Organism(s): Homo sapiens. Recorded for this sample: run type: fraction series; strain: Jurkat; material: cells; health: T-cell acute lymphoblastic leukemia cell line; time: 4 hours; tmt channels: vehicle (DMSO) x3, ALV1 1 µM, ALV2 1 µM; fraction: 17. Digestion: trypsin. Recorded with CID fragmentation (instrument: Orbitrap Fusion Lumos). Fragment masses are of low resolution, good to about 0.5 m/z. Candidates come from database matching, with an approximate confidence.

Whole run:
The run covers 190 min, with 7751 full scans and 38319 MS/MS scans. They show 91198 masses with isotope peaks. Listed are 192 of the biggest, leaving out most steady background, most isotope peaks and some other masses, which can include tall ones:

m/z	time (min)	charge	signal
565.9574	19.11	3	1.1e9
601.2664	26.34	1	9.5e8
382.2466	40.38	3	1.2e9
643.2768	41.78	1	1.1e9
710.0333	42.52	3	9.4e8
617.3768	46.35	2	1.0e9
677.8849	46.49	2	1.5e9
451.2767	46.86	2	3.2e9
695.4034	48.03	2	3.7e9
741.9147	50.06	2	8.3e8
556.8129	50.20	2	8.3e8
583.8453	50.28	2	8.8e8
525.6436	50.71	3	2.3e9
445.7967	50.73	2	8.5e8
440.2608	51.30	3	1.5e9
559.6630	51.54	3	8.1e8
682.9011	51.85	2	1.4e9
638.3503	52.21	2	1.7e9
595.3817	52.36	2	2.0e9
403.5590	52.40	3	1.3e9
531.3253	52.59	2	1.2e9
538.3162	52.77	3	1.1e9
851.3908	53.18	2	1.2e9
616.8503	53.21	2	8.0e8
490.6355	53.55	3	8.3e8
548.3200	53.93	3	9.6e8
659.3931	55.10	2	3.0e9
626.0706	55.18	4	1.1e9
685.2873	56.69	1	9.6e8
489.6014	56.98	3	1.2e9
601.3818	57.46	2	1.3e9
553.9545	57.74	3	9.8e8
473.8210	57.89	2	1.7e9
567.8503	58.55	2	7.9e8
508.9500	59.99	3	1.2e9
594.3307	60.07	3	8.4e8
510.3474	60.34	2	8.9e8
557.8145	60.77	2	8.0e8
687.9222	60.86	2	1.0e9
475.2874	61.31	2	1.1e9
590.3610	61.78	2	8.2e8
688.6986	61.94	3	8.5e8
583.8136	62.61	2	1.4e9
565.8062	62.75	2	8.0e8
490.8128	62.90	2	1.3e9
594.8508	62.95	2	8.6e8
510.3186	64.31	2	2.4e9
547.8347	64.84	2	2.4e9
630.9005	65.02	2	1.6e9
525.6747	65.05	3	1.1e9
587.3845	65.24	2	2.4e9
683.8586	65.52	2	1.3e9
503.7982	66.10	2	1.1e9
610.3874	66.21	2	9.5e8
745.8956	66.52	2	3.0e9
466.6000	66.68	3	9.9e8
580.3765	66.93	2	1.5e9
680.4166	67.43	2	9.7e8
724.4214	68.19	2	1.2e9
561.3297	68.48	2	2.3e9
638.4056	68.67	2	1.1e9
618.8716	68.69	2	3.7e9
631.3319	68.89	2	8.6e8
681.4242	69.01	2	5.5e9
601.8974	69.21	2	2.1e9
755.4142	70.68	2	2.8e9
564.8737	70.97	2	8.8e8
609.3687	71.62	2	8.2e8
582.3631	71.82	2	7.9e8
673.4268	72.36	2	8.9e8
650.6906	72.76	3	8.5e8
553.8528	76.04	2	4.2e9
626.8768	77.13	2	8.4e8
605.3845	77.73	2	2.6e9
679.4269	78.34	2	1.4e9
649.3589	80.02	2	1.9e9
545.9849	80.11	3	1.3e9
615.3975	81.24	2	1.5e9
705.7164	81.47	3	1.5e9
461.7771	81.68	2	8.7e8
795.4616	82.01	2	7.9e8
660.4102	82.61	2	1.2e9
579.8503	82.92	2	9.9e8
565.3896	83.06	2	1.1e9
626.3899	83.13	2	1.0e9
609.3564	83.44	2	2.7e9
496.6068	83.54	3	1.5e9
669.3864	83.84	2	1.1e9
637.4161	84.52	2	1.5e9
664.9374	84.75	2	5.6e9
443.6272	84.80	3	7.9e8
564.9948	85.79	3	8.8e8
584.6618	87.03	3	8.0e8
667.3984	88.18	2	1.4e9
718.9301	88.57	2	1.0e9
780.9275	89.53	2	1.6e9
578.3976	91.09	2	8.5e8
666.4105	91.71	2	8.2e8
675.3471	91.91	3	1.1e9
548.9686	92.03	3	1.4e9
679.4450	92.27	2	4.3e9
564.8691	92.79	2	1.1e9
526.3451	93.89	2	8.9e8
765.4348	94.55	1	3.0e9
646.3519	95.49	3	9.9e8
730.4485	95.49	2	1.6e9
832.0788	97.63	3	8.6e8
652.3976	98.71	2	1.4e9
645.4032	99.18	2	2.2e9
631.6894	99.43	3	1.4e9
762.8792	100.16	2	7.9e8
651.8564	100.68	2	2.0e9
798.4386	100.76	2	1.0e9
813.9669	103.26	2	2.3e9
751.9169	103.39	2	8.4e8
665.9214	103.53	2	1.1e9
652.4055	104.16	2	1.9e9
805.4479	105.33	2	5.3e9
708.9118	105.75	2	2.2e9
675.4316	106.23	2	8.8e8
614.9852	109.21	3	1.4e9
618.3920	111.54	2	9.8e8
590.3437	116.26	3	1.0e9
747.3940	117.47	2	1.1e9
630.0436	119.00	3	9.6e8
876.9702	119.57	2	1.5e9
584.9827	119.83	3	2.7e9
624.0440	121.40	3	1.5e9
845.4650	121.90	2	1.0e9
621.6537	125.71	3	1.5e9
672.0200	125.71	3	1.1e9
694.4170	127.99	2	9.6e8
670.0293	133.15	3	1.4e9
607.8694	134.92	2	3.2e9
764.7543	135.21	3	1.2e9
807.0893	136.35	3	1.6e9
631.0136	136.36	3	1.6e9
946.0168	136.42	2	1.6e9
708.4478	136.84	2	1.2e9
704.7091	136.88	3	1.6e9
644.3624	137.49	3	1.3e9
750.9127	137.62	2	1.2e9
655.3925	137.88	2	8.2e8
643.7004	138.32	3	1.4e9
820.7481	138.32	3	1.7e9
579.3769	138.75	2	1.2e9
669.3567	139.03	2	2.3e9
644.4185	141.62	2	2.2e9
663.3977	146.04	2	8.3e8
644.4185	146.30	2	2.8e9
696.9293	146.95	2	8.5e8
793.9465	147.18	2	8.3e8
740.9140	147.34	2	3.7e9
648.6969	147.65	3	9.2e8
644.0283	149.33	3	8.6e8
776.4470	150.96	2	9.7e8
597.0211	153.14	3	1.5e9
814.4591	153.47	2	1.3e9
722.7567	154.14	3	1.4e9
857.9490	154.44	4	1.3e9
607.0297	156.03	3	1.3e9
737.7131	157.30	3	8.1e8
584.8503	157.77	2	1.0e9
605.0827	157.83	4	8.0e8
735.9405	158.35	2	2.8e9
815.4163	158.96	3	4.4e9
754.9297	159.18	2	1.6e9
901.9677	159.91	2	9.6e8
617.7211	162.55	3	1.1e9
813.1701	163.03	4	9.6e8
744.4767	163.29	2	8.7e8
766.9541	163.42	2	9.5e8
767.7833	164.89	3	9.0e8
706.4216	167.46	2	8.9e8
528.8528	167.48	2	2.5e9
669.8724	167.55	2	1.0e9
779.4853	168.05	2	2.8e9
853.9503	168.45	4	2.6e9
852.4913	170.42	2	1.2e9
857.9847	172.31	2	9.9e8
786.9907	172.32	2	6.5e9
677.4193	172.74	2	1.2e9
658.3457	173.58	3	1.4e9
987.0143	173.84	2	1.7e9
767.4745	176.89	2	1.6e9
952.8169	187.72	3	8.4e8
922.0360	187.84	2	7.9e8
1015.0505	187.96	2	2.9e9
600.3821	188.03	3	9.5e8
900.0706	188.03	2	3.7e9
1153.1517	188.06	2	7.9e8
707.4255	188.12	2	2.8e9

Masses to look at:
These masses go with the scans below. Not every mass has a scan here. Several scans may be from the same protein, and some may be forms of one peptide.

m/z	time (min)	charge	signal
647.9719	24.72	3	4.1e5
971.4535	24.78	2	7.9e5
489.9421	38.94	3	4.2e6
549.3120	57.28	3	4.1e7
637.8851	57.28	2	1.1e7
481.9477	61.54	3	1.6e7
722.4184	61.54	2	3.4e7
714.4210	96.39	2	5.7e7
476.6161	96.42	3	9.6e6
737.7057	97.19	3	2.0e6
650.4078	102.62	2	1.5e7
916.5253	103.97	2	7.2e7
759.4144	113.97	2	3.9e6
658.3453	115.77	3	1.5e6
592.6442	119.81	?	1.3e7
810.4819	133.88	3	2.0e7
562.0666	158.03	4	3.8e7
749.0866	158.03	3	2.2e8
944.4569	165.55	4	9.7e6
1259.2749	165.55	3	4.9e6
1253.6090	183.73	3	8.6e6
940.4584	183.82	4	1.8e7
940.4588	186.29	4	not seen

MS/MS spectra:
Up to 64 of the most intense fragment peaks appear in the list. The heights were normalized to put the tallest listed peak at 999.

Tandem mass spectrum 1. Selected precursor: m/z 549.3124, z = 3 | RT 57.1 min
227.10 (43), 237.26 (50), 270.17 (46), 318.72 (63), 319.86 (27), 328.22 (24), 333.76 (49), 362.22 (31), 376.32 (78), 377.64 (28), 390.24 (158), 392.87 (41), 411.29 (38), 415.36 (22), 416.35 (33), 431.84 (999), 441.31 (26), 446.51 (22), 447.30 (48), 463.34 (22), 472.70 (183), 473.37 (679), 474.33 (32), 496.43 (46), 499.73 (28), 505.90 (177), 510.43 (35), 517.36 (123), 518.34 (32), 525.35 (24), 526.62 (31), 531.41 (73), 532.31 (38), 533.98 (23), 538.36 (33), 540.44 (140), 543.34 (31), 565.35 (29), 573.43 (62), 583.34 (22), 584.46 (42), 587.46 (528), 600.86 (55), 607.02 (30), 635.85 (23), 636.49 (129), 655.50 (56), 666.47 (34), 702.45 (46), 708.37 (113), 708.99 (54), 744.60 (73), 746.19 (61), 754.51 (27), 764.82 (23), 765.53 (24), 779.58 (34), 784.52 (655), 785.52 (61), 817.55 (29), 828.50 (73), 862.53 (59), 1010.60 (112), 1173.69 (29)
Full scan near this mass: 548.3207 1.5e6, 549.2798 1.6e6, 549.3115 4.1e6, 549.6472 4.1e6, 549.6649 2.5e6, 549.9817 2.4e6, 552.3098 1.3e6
Rank 1: no reliable match

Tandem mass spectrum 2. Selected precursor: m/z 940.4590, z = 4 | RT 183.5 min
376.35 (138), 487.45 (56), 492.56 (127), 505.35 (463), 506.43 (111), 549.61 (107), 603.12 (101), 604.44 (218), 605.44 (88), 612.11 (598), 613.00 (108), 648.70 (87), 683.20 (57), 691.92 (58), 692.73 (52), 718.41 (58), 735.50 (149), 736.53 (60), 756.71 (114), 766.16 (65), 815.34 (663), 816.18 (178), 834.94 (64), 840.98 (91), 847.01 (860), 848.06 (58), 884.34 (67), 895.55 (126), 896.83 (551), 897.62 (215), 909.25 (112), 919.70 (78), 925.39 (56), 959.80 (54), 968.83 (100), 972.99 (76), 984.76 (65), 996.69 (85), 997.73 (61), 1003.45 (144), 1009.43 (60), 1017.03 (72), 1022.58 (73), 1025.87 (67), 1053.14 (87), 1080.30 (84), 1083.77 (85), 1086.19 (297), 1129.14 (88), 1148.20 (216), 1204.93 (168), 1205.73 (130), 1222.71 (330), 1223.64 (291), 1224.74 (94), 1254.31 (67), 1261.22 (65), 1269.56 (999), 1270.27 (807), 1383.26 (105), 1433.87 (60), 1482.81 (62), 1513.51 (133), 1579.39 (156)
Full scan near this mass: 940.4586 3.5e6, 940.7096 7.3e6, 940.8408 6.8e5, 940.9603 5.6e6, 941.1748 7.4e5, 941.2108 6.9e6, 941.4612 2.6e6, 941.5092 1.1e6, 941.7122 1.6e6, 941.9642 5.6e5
Rank 1: (tmt)-LTVHGFVNPTSFVYGSNDENEPETC(cam)MVEK(tmt) [0.99]
Fragment matches: [(376.35, "y1"), (487.45, "y2-H2O"), (492.56, "b7^2+"), (505.35, "y2"), (506.43, "y2 isotope"), (549.61, "b8^2+"), (604.44, "y3"), (605.44, "y3 isotope"), (612.11, "y8^2+"), (648.70, "b10^2+"), (691.92, "b11^2+"), (718.41, "y4-NH3"), (735.50, "y4"), (736.53, "y4 isotope"), (815.34, "b13^2+"), (895.55, "y5"), (896.83, "b14^2+"), (959.80, "b16-H2O^2+"), (968.83, "b16^2+"), (984.76, "y15^2+"), (996.69, "y6"), (997.73, "y6 isotope"), (1025.87, "b17^2+"), (1204.93, "b20^2+"), (1222.71, "y8"), (1223.64, "y8 isotope"), (1269.56, "b21^2+")]

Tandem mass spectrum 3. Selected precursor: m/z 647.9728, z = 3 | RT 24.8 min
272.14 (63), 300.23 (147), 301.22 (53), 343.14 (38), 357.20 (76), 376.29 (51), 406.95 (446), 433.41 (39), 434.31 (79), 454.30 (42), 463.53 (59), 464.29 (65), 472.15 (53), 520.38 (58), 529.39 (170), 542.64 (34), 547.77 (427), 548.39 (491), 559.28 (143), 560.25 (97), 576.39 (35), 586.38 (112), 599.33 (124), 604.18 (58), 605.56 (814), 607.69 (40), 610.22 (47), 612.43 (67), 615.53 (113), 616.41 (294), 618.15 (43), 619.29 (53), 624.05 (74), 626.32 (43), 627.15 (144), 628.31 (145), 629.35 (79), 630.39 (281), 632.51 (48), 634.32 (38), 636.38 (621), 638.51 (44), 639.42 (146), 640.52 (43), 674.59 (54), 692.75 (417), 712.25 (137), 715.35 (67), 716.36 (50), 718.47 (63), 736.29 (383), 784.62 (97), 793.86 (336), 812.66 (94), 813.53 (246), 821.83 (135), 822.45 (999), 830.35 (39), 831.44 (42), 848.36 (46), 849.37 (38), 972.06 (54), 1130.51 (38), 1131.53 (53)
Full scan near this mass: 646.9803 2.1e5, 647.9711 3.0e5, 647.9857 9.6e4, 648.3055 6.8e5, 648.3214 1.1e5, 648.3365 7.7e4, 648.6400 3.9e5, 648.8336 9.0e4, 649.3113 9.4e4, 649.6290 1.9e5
Rank 1: (ac)-SGLGDSSSDPANPDSHK(tmt) [0.99]
Fragment matches: [(272.14, "a3"), (300.23, "b3"), (357.20, "b4"), (376.29, "y1"), (406.95, "y5^2+"), (472.15, "b5"), (529.39, "y13^3+"), (547.77, "y8^2+"), (559.28, "b6"), (586.38, "y15^3+"), (605.56, "y9^2+"), (628.31, "b7-H2O"), (629.35, "b7-H2O isotope"), (692.75, "y11^2+"), (736.29, "y12^2+"), (784.62, "y13-H2O^2+"), (793.86, "y13^2+"), (812.66, "y5"), (821.83, "y14^2+"), (830.35, "b9-H2O"), (848.36, "b9"), (1130.51, "b12")]

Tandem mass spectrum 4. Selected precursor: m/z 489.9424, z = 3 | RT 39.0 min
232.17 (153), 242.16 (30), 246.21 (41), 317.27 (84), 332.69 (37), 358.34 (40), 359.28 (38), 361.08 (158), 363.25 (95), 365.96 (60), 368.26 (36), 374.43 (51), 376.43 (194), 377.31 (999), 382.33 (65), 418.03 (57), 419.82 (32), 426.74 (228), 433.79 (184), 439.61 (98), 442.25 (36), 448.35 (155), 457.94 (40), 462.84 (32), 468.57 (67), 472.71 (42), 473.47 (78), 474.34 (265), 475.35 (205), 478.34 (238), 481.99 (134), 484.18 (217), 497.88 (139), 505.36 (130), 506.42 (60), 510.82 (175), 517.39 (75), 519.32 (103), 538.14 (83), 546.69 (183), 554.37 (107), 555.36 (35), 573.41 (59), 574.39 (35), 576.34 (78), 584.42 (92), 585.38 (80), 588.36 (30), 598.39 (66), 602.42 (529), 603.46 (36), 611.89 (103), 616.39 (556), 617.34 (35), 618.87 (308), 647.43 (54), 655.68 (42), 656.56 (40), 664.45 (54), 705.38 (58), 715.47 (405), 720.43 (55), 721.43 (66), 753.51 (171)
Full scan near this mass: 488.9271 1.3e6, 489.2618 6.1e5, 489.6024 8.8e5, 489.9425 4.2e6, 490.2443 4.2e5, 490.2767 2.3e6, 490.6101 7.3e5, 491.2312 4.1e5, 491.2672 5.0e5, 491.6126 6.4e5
Rank 1: (tmt)-EASVHIQLEGR [0.99]
Fragment matches: [(232.17, "y2"), (358.34, "y6^2+"), (377.31, "b5^2+"), (426.74, "y7^2+"), (433.79, "b6^2+"), (474.34, "y4"), (484.18, "precursor-H2O^3+"), (497.88, "b7^2+"), (517.39, "b3"), (554.37, "b8^2+"), (584.42, "y5-H2O"), (598.39, "b4-H2O"), (602.42, "y5"), (603.46, "y5 isotope"), (616.39, "b4"), (617.34, "b4 isotope"), (618.87, "b9^2+"), (647.43, "b10^2+"), (715.47, "y6"), (753.51, "b5")]

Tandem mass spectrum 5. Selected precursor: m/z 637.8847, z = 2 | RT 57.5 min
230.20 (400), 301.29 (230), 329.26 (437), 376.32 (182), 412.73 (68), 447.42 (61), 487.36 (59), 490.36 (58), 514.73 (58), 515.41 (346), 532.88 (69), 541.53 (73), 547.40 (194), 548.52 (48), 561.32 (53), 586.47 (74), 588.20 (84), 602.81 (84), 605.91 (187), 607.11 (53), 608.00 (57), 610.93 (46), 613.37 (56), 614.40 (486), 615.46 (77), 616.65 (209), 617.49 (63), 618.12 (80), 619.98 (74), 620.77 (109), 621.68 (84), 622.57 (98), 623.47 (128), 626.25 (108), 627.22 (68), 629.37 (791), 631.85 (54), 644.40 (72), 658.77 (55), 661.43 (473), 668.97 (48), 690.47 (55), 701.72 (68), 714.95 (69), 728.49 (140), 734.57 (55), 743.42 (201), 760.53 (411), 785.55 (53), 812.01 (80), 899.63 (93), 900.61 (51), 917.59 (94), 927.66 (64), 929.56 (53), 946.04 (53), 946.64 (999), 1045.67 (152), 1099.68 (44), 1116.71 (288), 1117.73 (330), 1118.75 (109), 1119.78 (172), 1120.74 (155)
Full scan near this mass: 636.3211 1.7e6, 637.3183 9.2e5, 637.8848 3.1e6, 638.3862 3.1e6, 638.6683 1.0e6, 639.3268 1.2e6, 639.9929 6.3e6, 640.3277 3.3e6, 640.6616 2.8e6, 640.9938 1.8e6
Rank 1: (tmt)-VWVNGNK(tmt) [0.99]
Fragment matches: [(301.29, "a1"), (329.26, "b1"), (376.32, "y1"), (487.36, "a2"), (490.36, "y2"), (515.41, "b2"), (547.40, "y3"), (548.52, "y3 isotope"), (586.47, "a3"), (614.40, "b3"), (615.46, "b3 isotope"), (629.37, "precursor-H2O^2+"), (644.40, "y4-NH3"), (661.43, "y4"), (728.49, "b4"), (743.42, "y5-NH3"), (760.53, "y5"), (785.55, "b5"), (899.63, "b6"), (900.61, "b6 isotope"), (929.56, "y6-NH3"), (946.64, "y6")]

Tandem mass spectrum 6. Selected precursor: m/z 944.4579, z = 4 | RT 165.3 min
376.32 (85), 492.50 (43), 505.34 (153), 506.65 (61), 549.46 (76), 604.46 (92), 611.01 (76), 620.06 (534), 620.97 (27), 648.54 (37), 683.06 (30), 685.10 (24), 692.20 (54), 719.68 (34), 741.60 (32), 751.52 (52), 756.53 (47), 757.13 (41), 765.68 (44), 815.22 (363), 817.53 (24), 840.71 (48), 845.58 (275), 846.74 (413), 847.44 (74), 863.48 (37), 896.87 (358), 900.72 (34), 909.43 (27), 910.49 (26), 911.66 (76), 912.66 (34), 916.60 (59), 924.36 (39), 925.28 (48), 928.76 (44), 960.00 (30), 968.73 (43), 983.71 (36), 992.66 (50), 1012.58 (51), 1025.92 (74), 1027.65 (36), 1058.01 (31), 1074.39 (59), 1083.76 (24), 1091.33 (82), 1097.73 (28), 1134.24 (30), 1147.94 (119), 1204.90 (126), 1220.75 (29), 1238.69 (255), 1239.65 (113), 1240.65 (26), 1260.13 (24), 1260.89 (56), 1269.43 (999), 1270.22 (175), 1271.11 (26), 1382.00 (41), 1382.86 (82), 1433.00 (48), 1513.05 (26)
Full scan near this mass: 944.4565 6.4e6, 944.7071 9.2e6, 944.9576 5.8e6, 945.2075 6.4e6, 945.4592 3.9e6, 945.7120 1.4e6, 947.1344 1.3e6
Compared with scan 2, the neutral mass is about 16.00 Da heavier. Shared peaks include that scan's b13^2+, b14^2+, b16^2+, b20^2+, b21^2+, y1, y2 and y3. Shifted by that mass, divided by the ion's charge: that scan's y4 to 751.52, y6 to 1012.58, y8 to 1238.69, y8^2+ to 620.06, y15^2+ to 992.66.
Rank 1: (tmt)-LTVHGFVNPTSFVYGSNDENEPETC(cam)M(ox)VEK(tmt) [0.99]
Fragment matches: [(376.32, "y1"), (492.50, "b7^2+"), (505.34, "y2"), (549.46, "b8^2+"), (604.46, "y3"), (620.06, "y8^2+"), (648.54, "b10^2+"), (751.52, "y4"), (815.22, "b13^2+"), (863.48, "y12^2+"), (896.87, "b14^2+"), (925.28, "b15^2+"), (968.73, "b16^2+"), (983.71, "b7"), (992.66, "y15^2+"), (1012.58, "y6"), (1097.73, "b8"), (1147.94, "b19^2+"), (1204.90, "b20^2+"), (1220.75, "y8-H2O"), (1238.69, "y8"), (1239.65, "y8 isotope"), (1269.43, "b21^2+"), (1382.86, "b11"), (1433.00, "b24^2+")]

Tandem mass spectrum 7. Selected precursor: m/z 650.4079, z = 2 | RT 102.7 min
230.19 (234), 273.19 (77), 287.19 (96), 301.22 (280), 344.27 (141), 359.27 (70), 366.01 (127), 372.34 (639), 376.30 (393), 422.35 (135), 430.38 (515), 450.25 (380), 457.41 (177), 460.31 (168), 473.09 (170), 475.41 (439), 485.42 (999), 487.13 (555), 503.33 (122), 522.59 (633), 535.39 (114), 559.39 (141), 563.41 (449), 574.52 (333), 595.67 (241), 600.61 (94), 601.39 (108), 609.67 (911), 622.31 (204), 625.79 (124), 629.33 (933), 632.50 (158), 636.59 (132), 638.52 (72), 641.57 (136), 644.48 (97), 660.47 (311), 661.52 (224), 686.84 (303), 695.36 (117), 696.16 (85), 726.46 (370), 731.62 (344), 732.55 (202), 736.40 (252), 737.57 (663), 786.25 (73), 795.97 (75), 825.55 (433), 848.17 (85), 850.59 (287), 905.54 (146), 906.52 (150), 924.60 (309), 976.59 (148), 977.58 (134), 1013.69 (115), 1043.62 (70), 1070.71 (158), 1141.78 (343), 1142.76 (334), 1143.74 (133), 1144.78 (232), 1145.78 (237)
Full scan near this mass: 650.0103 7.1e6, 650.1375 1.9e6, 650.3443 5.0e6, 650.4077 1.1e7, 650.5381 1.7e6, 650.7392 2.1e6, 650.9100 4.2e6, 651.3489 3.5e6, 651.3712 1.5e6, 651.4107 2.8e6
Rank 1: (tmt)-GYIYVVK(tmt) [0.99]
Fragment matches: [(287.19, "b1"), (359.27, "y1-NH3"), (376.30, "y1"), (422.35, "a2"), (450.25, "b2"), (457.41, "y2-H2O"), (475.41, "y2"), (535.39, "a3"), (563.41, "b3"), (574.52, "y3"), (641.57, "precursor-H2O^2+"), (726.46, "b4"), (737.57, "y4"), (825.55, "b5"), (850.59, "y5"), (906.52, "b6-H2O"), (924.60, "b6"), (1013.69, "y6")]

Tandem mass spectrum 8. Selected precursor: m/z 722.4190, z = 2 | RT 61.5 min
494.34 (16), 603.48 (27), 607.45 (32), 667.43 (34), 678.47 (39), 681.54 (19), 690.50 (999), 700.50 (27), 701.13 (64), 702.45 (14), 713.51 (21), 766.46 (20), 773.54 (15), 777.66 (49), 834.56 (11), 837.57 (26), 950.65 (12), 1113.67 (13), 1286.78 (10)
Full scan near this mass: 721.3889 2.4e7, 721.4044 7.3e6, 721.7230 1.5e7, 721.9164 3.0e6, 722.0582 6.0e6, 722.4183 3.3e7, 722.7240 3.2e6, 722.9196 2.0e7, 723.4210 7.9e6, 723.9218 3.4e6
Rank 1: (tmt)-TYLAVGSM(ox)K(tmt) [0.90]
Fragment matches: [(494.34, "b2"), (607.45, "b3"), (667.43, "y4"), (678.47, "b4"), (713.51, "precursor-H2O^2+"), (777.66, "b5"), (834.56, "b6"), (837.57, "y6")]

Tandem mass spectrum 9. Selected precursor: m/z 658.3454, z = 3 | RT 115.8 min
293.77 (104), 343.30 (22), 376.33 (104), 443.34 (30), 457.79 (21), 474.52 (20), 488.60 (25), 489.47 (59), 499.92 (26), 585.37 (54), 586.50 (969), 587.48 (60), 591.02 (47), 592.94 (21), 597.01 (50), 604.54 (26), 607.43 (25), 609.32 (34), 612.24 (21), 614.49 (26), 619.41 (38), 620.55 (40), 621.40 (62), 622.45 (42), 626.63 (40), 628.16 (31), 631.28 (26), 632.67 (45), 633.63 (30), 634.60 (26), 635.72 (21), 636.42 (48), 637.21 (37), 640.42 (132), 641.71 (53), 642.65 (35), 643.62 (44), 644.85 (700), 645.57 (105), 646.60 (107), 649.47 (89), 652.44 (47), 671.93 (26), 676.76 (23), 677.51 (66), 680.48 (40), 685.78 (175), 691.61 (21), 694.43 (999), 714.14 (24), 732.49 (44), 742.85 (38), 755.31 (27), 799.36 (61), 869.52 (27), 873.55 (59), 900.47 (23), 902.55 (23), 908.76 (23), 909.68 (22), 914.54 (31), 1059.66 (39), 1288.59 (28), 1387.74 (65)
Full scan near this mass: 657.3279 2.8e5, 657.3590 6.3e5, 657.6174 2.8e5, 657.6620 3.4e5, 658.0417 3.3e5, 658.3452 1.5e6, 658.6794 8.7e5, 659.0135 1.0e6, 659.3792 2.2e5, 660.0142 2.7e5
Rank 1: (tmt)-DC(cam)SYFNSNAVPLK(tmt) [0.99]
Fragment matches: [(293.77, "y3^2+"), (343.30, "y4^2+"), (376.33, "y1"), (489.47, "y2"), (586.50, "y3"), (587.48, "y3 isotope"), (609.32, "b8^2+"), (644.85, "b9^2+"), (691.61, "y10^2+"), (694.43, "b10^2+"), (755.31, "b4"), (902.55, "b5"), (1288.59, "b9"), (1387.74, "b10")]

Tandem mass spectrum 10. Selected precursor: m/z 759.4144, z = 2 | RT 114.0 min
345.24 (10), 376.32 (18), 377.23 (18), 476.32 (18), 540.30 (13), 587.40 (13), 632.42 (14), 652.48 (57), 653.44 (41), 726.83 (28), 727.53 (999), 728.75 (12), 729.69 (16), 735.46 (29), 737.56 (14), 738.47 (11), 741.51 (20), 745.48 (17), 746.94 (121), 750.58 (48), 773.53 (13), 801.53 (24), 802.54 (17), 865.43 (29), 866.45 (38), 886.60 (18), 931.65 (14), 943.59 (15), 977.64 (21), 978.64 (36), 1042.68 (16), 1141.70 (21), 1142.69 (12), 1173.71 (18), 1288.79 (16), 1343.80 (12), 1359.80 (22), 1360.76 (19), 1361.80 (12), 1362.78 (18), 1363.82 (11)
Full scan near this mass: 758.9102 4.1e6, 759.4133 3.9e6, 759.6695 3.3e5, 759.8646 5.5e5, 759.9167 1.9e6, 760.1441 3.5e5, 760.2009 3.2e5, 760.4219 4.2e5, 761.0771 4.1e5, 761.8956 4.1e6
Rank 1: (tmt)-DNQWLGVTLSR [0.95]
Fragment matches: [(727.53, "y7-H2O"), (750.58, "precursor-H2O^2+")]

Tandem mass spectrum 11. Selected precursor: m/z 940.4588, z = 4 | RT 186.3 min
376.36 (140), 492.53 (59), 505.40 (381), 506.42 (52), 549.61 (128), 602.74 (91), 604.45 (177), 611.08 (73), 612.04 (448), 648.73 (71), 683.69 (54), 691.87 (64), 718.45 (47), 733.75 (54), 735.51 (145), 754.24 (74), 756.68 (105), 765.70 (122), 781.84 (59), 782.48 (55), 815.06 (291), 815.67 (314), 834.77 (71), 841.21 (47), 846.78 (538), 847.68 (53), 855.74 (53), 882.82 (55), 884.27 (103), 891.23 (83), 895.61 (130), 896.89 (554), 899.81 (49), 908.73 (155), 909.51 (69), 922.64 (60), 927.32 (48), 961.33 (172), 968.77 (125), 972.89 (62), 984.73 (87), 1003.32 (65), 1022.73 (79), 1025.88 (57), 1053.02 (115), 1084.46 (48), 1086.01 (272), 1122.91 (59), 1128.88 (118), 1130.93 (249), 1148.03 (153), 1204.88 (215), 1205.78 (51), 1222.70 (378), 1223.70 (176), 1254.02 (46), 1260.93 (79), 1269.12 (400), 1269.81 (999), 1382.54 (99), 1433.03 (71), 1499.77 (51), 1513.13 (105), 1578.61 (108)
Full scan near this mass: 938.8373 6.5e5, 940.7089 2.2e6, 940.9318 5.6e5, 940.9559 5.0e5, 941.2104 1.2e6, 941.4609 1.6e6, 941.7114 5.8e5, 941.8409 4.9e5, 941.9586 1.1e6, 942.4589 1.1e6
The same precursor as scan 2, but 3 min later. Shared peaks include scan 2's y1, y2, y3, y4, y5, y8, y8^2+ and y15^2+.
Rank 1: (tmt)-LTVHGFVNPTSFVYGSNDENEPETC(cam)MVEK(tmt) [0.99]
Fragment matches: [(376.36, "y1"), (492.53, "b7^2+"), (505.40, "y2"), (506.42, "y2 isotope"), (549.61, "b8^2+"), (604.45, "y3"), (612.04, "y8^2+"), (691.87, "b11^2+"), (718.45, "y4-NH3"), (735.51, "y4"), (756.68, "b12-H2O^2+"), (765.70, "b12^2+"), (815.06, "b13^2+"), (895.61, "y5"), (896.89, "b14^2+"), (968.77, "b16^2+"), (984.73, "y15^2+"), (1025.88, "b17^2+"), (1148.03, "b19^2+"), (1204.88, "b20^2+"), (1222.70, "y8"), (1223.70, "y8 isotope"), (1269.12, "b21^2+"), (1382.54, "b23^2+"), (1433.03, "b24^2+"), (1513.13, "b25^2+"), (1578.61, "b26^2+")]

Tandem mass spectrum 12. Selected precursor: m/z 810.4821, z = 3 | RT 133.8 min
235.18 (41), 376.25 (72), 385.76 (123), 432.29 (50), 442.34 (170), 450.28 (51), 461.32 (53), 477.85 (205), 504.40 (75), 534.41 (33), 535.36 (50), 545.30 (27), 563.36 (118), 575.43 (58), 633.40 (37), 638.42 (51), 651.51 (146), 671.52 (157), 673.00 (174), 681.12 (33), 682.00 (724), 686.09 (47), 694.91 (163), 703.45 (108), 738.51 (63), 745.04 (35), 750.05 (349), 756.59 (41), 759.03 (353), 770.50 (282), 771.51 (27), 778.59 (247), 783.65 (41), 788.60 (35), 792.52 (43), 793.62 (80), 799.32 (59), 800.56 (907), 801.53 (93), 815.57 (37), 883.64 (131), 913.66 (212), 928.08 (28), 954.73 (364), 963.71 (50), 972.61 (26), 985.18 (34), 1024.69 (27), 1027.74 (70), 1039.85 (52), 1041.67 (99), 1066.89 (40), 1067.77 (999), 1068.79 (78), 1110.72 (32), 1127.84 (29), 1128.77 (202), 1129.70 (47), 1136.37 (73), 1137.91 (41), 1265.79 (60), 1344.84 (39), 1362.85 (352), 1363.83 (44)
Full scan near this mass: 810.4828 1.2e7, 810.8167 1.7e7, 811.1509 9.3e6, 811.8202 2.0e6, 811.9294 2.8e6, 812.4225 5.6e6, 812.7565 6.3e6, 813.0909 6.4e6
Rank 1: (tmt)-SGSPIVLALPHSQLPQAQK(tmt) [0.99]
Fragment matches: [(376.25, "y1"), (385.76, "b6^2+"), (442.34, "b7^2+"), (461.32, "b3"), (477.85, "b8^2+"), (504.40, "y2"), (534.41, "b9^2+"), (575.43, "y3"), (633.40, "y9^2+"), (651.51, "b11^2+"), (671.52, "b5"), (673.00, "y10-H2O^2+"), (682.00, "y10^2+"), (694.91, "b12^2+"), (703.45, "y4"), (738.51, "y11^2+"), (750.05, "b13-H2O^2+"), (759.03, "b13^2+"), (770.50, "b6"), (771.51, "b6 isotope"), (800.56, "y5"), (801.53, "y5 isotope"), (815.57, "b14^2+"), (883.64, "b7"), (913.66, "y6"), (954.73, "b8"), (963.71, "b17^2+"), (985.18, "y16^2+"), (1024.69, "y7-NH3"), (1027.74, "b18^2+"), (1041.67, "y7"), (1067.77, "b9"), (1068.79, "b9 isotope"), (1110.72, "y8-H2O"), (1128.77, "y8"), (1129.70, "y8 isotope"), (1265.79, "y9"), (1344.84, "y10-H2O"), (1362.85, "y10"), (1363.83, "y10 isotope")]

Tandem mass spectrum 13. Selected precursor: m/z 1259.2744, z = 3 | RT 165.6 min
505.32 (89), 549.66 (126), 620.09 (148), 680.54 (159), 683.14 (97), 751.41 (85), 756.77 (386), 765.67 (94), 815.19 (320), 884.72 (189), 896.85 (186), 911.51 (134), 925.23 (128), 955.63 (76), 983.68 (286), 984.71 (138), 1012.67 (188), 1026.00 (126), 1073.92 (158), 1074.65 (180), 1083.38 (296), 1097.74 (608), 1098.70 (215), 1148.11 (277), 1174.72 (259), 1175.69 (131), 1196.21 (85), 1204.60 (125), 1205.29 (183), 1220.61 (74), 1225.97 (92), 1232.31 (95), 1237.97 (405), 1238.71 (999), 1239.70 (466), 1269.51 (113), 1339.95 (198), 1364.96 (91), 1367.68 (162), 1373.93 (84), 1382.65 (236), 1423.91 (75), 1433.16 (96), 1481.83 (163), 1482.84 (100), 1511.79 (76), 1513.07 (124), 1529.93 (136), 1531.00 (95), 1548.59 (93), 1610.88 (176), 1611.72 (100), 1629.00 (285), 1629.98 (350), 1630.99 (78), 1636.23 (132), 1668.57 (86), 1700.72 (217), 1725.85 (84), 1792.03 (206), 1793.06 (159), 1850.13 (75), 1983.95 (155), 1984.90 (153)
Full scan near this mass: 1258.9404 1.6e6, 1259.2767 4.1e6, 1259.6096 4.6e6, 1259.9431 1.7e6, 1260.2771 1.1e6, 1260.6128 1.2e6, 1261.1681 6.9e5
Relative to scan 6, this peptide measures about 1.00 Da heavier. The peaks in common include scan 6's b19^2+, b20^2+, b24^2+, y2, y4, y6, y8 and y8^2+.
Rank 1: (tmt)-LTVHGFVN(deam)PTSFVYGSNDENEPETC(cam)M(ox)VEK(tmt) [0.50]; (tmt)-LTVHGFVNPTSFVYGSN(deam)DENEPETC(cam)M(ox)VEK(tmt) [0.30]
Fragment matches for the leading candidate: [(505.32, "y2"), (620.09, "y8^2+"), (680.54, "b4"), (751.41, "y4"), (884.72, "b6"), (911.51, "y5"), (983.68, "b7"), (984.71, "b7 isotope"), (1012.67, "y6"), (1026.00, "b17^2+"), (1073.92, "y16^2+"), (1148.11, "b19^2+"), (1196.21, "b20-H2O^2+"), (1205.29, "b20^2+"), (1220.61, "y8-H2O"), (1238.71, "y8"), (1239.70, "y8 isotope"), (1339.95, "y21^2+"), (1367.68, "y9"), (1373.93, "b23-H2O^2+"), (1382.65, "b23^2+"), (1433.16, "b24^2+"), (1481.83, "y10"), (1482.84, "y10 isotope"), (1548.59, "y25^2+"), (1610.88, "y11"), (1611.72, "y11 isotope"), (1629.98, "b13"), (1630.99, "b13 isotope"), (1636.23, "b27^2+"), (1725.85, "y12"), (1850.13, "b15"), (1983.95, "y15"), (1984.90, "y15 isotope")]

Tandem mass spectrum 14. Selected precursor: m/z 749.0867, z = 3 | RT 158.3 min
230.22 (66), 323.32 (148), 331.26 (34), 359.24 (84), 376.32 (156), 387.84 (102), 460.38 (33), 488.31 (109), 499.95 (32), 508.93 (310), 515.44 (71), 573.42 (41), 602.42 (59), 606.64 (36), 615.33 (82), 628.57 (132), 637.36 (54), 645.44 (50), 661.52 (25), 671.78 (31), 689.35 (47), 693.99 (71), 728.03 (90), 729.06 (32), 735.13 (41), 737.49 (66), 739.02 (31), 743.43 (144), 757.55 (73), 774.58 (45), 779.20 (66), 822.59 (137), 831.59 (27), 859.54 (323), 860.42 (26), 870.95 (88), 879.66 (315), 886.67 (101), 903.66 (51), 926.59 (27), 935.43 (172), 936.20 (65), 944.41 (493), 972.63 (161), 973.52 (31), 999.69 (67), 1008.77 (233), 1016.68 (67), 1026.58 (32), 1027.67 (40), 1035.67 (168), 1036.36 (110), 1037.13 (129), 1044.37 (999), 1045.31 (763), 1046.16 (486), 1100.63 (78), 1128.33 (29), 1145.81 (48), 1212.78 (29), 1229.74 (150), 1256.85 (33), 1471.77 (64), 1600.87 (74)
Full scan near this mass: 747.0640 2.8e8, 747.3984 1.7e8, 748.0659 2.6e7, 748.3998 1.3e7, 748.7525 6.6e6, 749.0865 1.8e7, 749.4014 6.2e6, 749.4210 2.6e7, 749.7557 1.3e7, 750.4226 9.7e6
Rank 1: (tmt)-EENSGLLQELEELRK(tmt) [0.99]
Fragment matches: [(323.32, "y3^2+"), (331.26, "a1"), (359.24, "b1"), (376.32, "y1"), (387.84, "y4^2+"), (460.38, "a2"), (488.31, "b2"), (508.93, "y6^2+"), (515.44, "y2-NH3"), (573.42, "y7^2+"), (602.42, "b3"), (615.33, "b9^2+"), (628.57, "y8-H2O^2+ or y3-NH3"), (637.36, "y8^2+"), (645.44, "y3"), (689.35, "b4"), (693.99, "y9^2+"), (743.43, "precursor-H2O^3+"), (757.55, "y4-NH3"), (774.58, "y4"), (779.20, "y11^2+"), (822.59, "y12^2+"), (859.54, "b6"), (860.42, "b6 isotope"), (879.66, "y13^2+"), (886.67, "y5-NH3"), (903.66, "y5"), (926.59, "b14-H2O^2+"), (935.43, "b14^2+ or y14-H2O^2+"), (944.41, "y14^2+"), (972.63, "b7"), (973.52, "b7 isotope"), (999.69, "y6-NH3"), (1016.68, "y6"), (1100.63, "b8"), (1145.81, "y7"), (1229.74, "b9"), (1256.85, "y8-NH3"), (1471.77, "b11"), (1600.87, "b12")]

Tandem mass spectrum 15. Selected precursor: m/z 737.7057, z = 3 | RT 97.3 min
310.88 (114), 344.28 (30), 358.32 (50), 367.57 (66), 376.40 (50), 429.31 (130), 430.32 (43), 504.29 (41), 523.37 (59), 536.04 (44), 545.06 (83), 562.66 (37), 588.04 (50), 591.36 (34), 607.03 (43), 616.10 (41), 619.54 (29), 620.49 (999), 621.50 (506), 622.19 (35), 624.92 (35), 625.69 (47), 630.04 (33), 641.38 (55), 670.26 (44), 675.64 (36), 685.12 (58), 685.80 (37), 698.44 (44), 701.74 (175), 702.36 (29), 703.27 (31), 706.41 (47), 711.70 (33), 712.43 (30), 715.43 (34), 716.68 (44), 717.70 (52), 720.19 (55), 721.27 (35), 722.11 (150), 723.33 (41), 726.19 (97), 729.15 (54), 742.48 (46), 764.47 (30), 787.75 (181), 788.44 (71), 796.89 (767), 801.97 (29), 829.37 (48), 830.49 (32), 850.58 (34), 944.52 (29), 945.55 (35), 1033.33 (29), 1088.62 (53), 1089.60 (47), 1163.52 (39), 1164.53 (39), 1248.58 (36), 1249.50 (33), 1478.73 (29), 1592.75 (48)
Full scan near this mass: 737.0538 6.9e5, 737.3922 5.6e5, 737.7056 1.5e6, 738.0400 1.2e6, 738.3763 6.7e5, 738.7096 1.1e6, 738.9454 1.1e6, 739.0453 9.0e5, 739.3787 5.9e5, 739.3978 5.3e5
Rank 1: (tmt)-QAPDTSDGSC(cam)TELPFK(tmt) [0.99]
Fragment matches: [(310.88, "y3^2+"), (376.40, "y1"), (429.31, "b2"), (430.32, "b2 isotope"), (523.37, "y2"), (545.06, "b9^2+"), (620.49, "y3"), (621.50, "y3 isotope"), (624.92, "b10^2+"), (641.38, "b4"), (742.48, "b5"), (787.75, "b13-H2O^2+"), (829.37, "b6"), (830.49, "b6 isotope"), (944.52, "b7"), (945.55, "y6-H2O"), (1088.62, "b9"), (1248.58, "b10"), (1249.50, "b10 isotope"), (1478.73, "b12")]

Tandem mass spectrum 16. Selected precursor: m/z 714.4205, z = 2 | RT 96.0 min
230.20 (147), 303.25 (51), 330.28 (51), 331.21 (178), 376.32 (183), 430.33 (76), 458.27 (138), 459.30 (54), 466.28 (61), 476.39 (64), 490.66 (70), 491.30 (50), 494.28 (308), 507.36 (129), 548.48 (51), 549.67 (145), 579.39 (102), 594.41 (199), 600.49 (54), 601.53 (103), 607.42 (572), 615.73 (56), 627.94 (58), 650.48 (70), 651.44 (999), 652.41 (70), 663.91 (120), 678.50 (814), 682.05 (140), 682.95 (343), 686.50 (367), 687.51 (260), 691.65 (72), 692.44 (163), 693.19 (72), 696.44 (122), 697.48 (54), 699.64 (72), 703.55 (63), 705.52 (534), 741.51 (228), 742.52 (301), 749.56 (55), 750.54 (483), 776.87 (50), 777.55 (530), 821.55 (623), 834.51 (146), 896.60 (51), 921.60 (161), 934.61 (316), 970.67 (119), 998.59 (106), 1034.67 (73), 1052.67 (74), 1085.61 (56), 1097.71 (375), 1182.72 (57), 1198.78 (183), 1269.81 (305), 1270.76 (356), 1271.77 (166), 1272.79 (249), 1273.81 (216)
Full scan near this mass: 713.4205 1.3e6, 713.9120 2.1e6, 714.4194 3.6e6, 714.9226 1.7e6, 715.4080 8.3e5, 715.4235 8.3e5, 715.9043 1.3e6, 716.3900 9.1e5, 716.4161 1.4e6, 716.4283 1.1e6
Relative to scan 8, the neutral mass is about 16.00 Da lighter. Shared peaks include that scan's b2, b3, b4, b5 and b6. Moved by the same mass: that scan's y4 to 651.44, y6 to 821.55.
Rank 1: (tmt)-TYLAVGSMK(tmt) [0.99]
Fragment matches: [(303.25, "a1"), (331.21, "b1"), (376.32, "y1"), (466.28, "a2"), (476.39, "b2-H2O"), (494.28, "b2"), (507.36, "y2"), (549.67, "y8^2+"), (579.39, "a3"), (594.41, "y3"), (607.42, "b3"), (650.48, "a4"), (651.44, "y4"), (652.41, "y4 isotope"), (678.50, "b4"), (705.52, "precursor-H2O^2+"), (749.56, "a5"), (750.54, "y5"), (777.55, "b5"), (821.55, "y6"), (834.51, "b6"), (921.60, "b7"), (934.61, "y7"), (1034.67, "b8-H2O"), (1052.67, "b8"), (1097.71, "y8")]

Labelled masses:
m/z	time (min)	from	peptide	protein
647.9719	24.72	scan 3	(ac)-SGLGDSSSDPANPDSHK(tmt)	NCOA1
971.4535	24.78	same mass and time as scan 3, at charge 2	(ac)-SGLGDSSSDPANPDSHK(tmt)	NCOA1
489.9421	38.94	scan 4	(tmt)-EASVHIQLEGR	ITGA4
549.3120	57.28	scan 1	unassigned	-
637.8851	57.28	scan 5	(tmt)-VWVNGNK(tmt)	CLIP1
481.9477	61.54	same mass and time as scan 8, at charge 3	(tmt)-TYLAVGSM(ox)K(tmt)	ITGA4
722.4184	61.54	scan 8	(tmt)-TYLAVGSM(ox)K(tmt)	ITGA4
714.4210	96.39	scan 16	(tmt)-TYLAVGSMK(tmt)	ITGA4
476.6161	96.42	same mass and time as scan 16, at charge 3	(tmt)-TYLAVGSMK(tmt)	ITGA4
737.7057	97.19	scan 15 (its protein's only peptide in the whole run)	(tmt)-QAPDTSDGSC(cam)TELPFK(tmt)	ZBTB49 (rests on one peptide)
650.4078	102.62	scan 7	(tmt)-GYIYVVK(tmt)	PIK3C2B
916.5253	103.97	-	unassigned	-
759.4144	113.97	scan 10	(tmt)-DNQWLGVTLSR	ITGA4
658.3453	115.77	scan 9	(tmt)-DC(cam)SYFNSNAVPLK(tmt)	PIK3C2B
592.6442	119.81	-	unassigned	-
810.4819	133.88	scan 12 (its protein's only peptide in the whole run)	(tmt)-SGSPIVLALPHSQLPQAQK(tmt)	LIN54 (rests on one peptide)
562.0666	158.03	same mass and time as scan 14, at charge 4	(tmt)-EENSGLLQELEELRK(tmt)	CLIP1
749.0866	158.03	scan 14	(tmt)-EENSGLLQELEELRK(tmt)	CLIP1
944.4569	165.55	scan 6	(tmt)-LTVHGFVNPTSFVYGSNDENEPETC(cam)M(ox)VEK(tmt)	ITGA4
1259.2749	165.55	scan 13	(tmt)-LTVHGFVN(deam)PTSFVYGSNDENEPETC(cam)M(ox)VEK(tmt) (uncertain)	ITGA4
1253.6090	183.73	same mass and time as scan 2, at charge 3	(tmt)-LTVHGFVNPTSFVYGSNDENEPETC(cam)MVEK(tmt)	ITGA4
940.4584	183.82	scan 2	(tmt)-LTVHGFVNPTSFVYGSNDENEPETC(cam)MVEK(tmt)	ITGA4
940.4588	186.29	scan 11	(tmt)-LTVHGFVNPTSFVYGSNDENEPETC(cam)MVEK(tmt)	ITGA4

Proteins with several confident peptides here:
- Scans 2, 4, 6, 8, 10, 11, 13 and 16: 4 peptides of Integrin alpha-4 (ITGA4, P13612). These scans cover residues 123-133, 647-655, 776-804 and 912-922 of its 1032 residues.
- Scans 5 and 14: 2 peptides of CAP-Gly domain-containing linker protein 1 (CLIP1, P30622). These scans cover residues 64-70 and 1063-1077 of its 1438 residues.
- Scans 7 and 9: 2 peptides of Phosphatidylinositol 4-phosphate 3-kinase C2 domain-containing subunit beta (PIK3C2B, O00750). These scans cover residues 1053-1065 and 1384-1390 of its 1634 residues.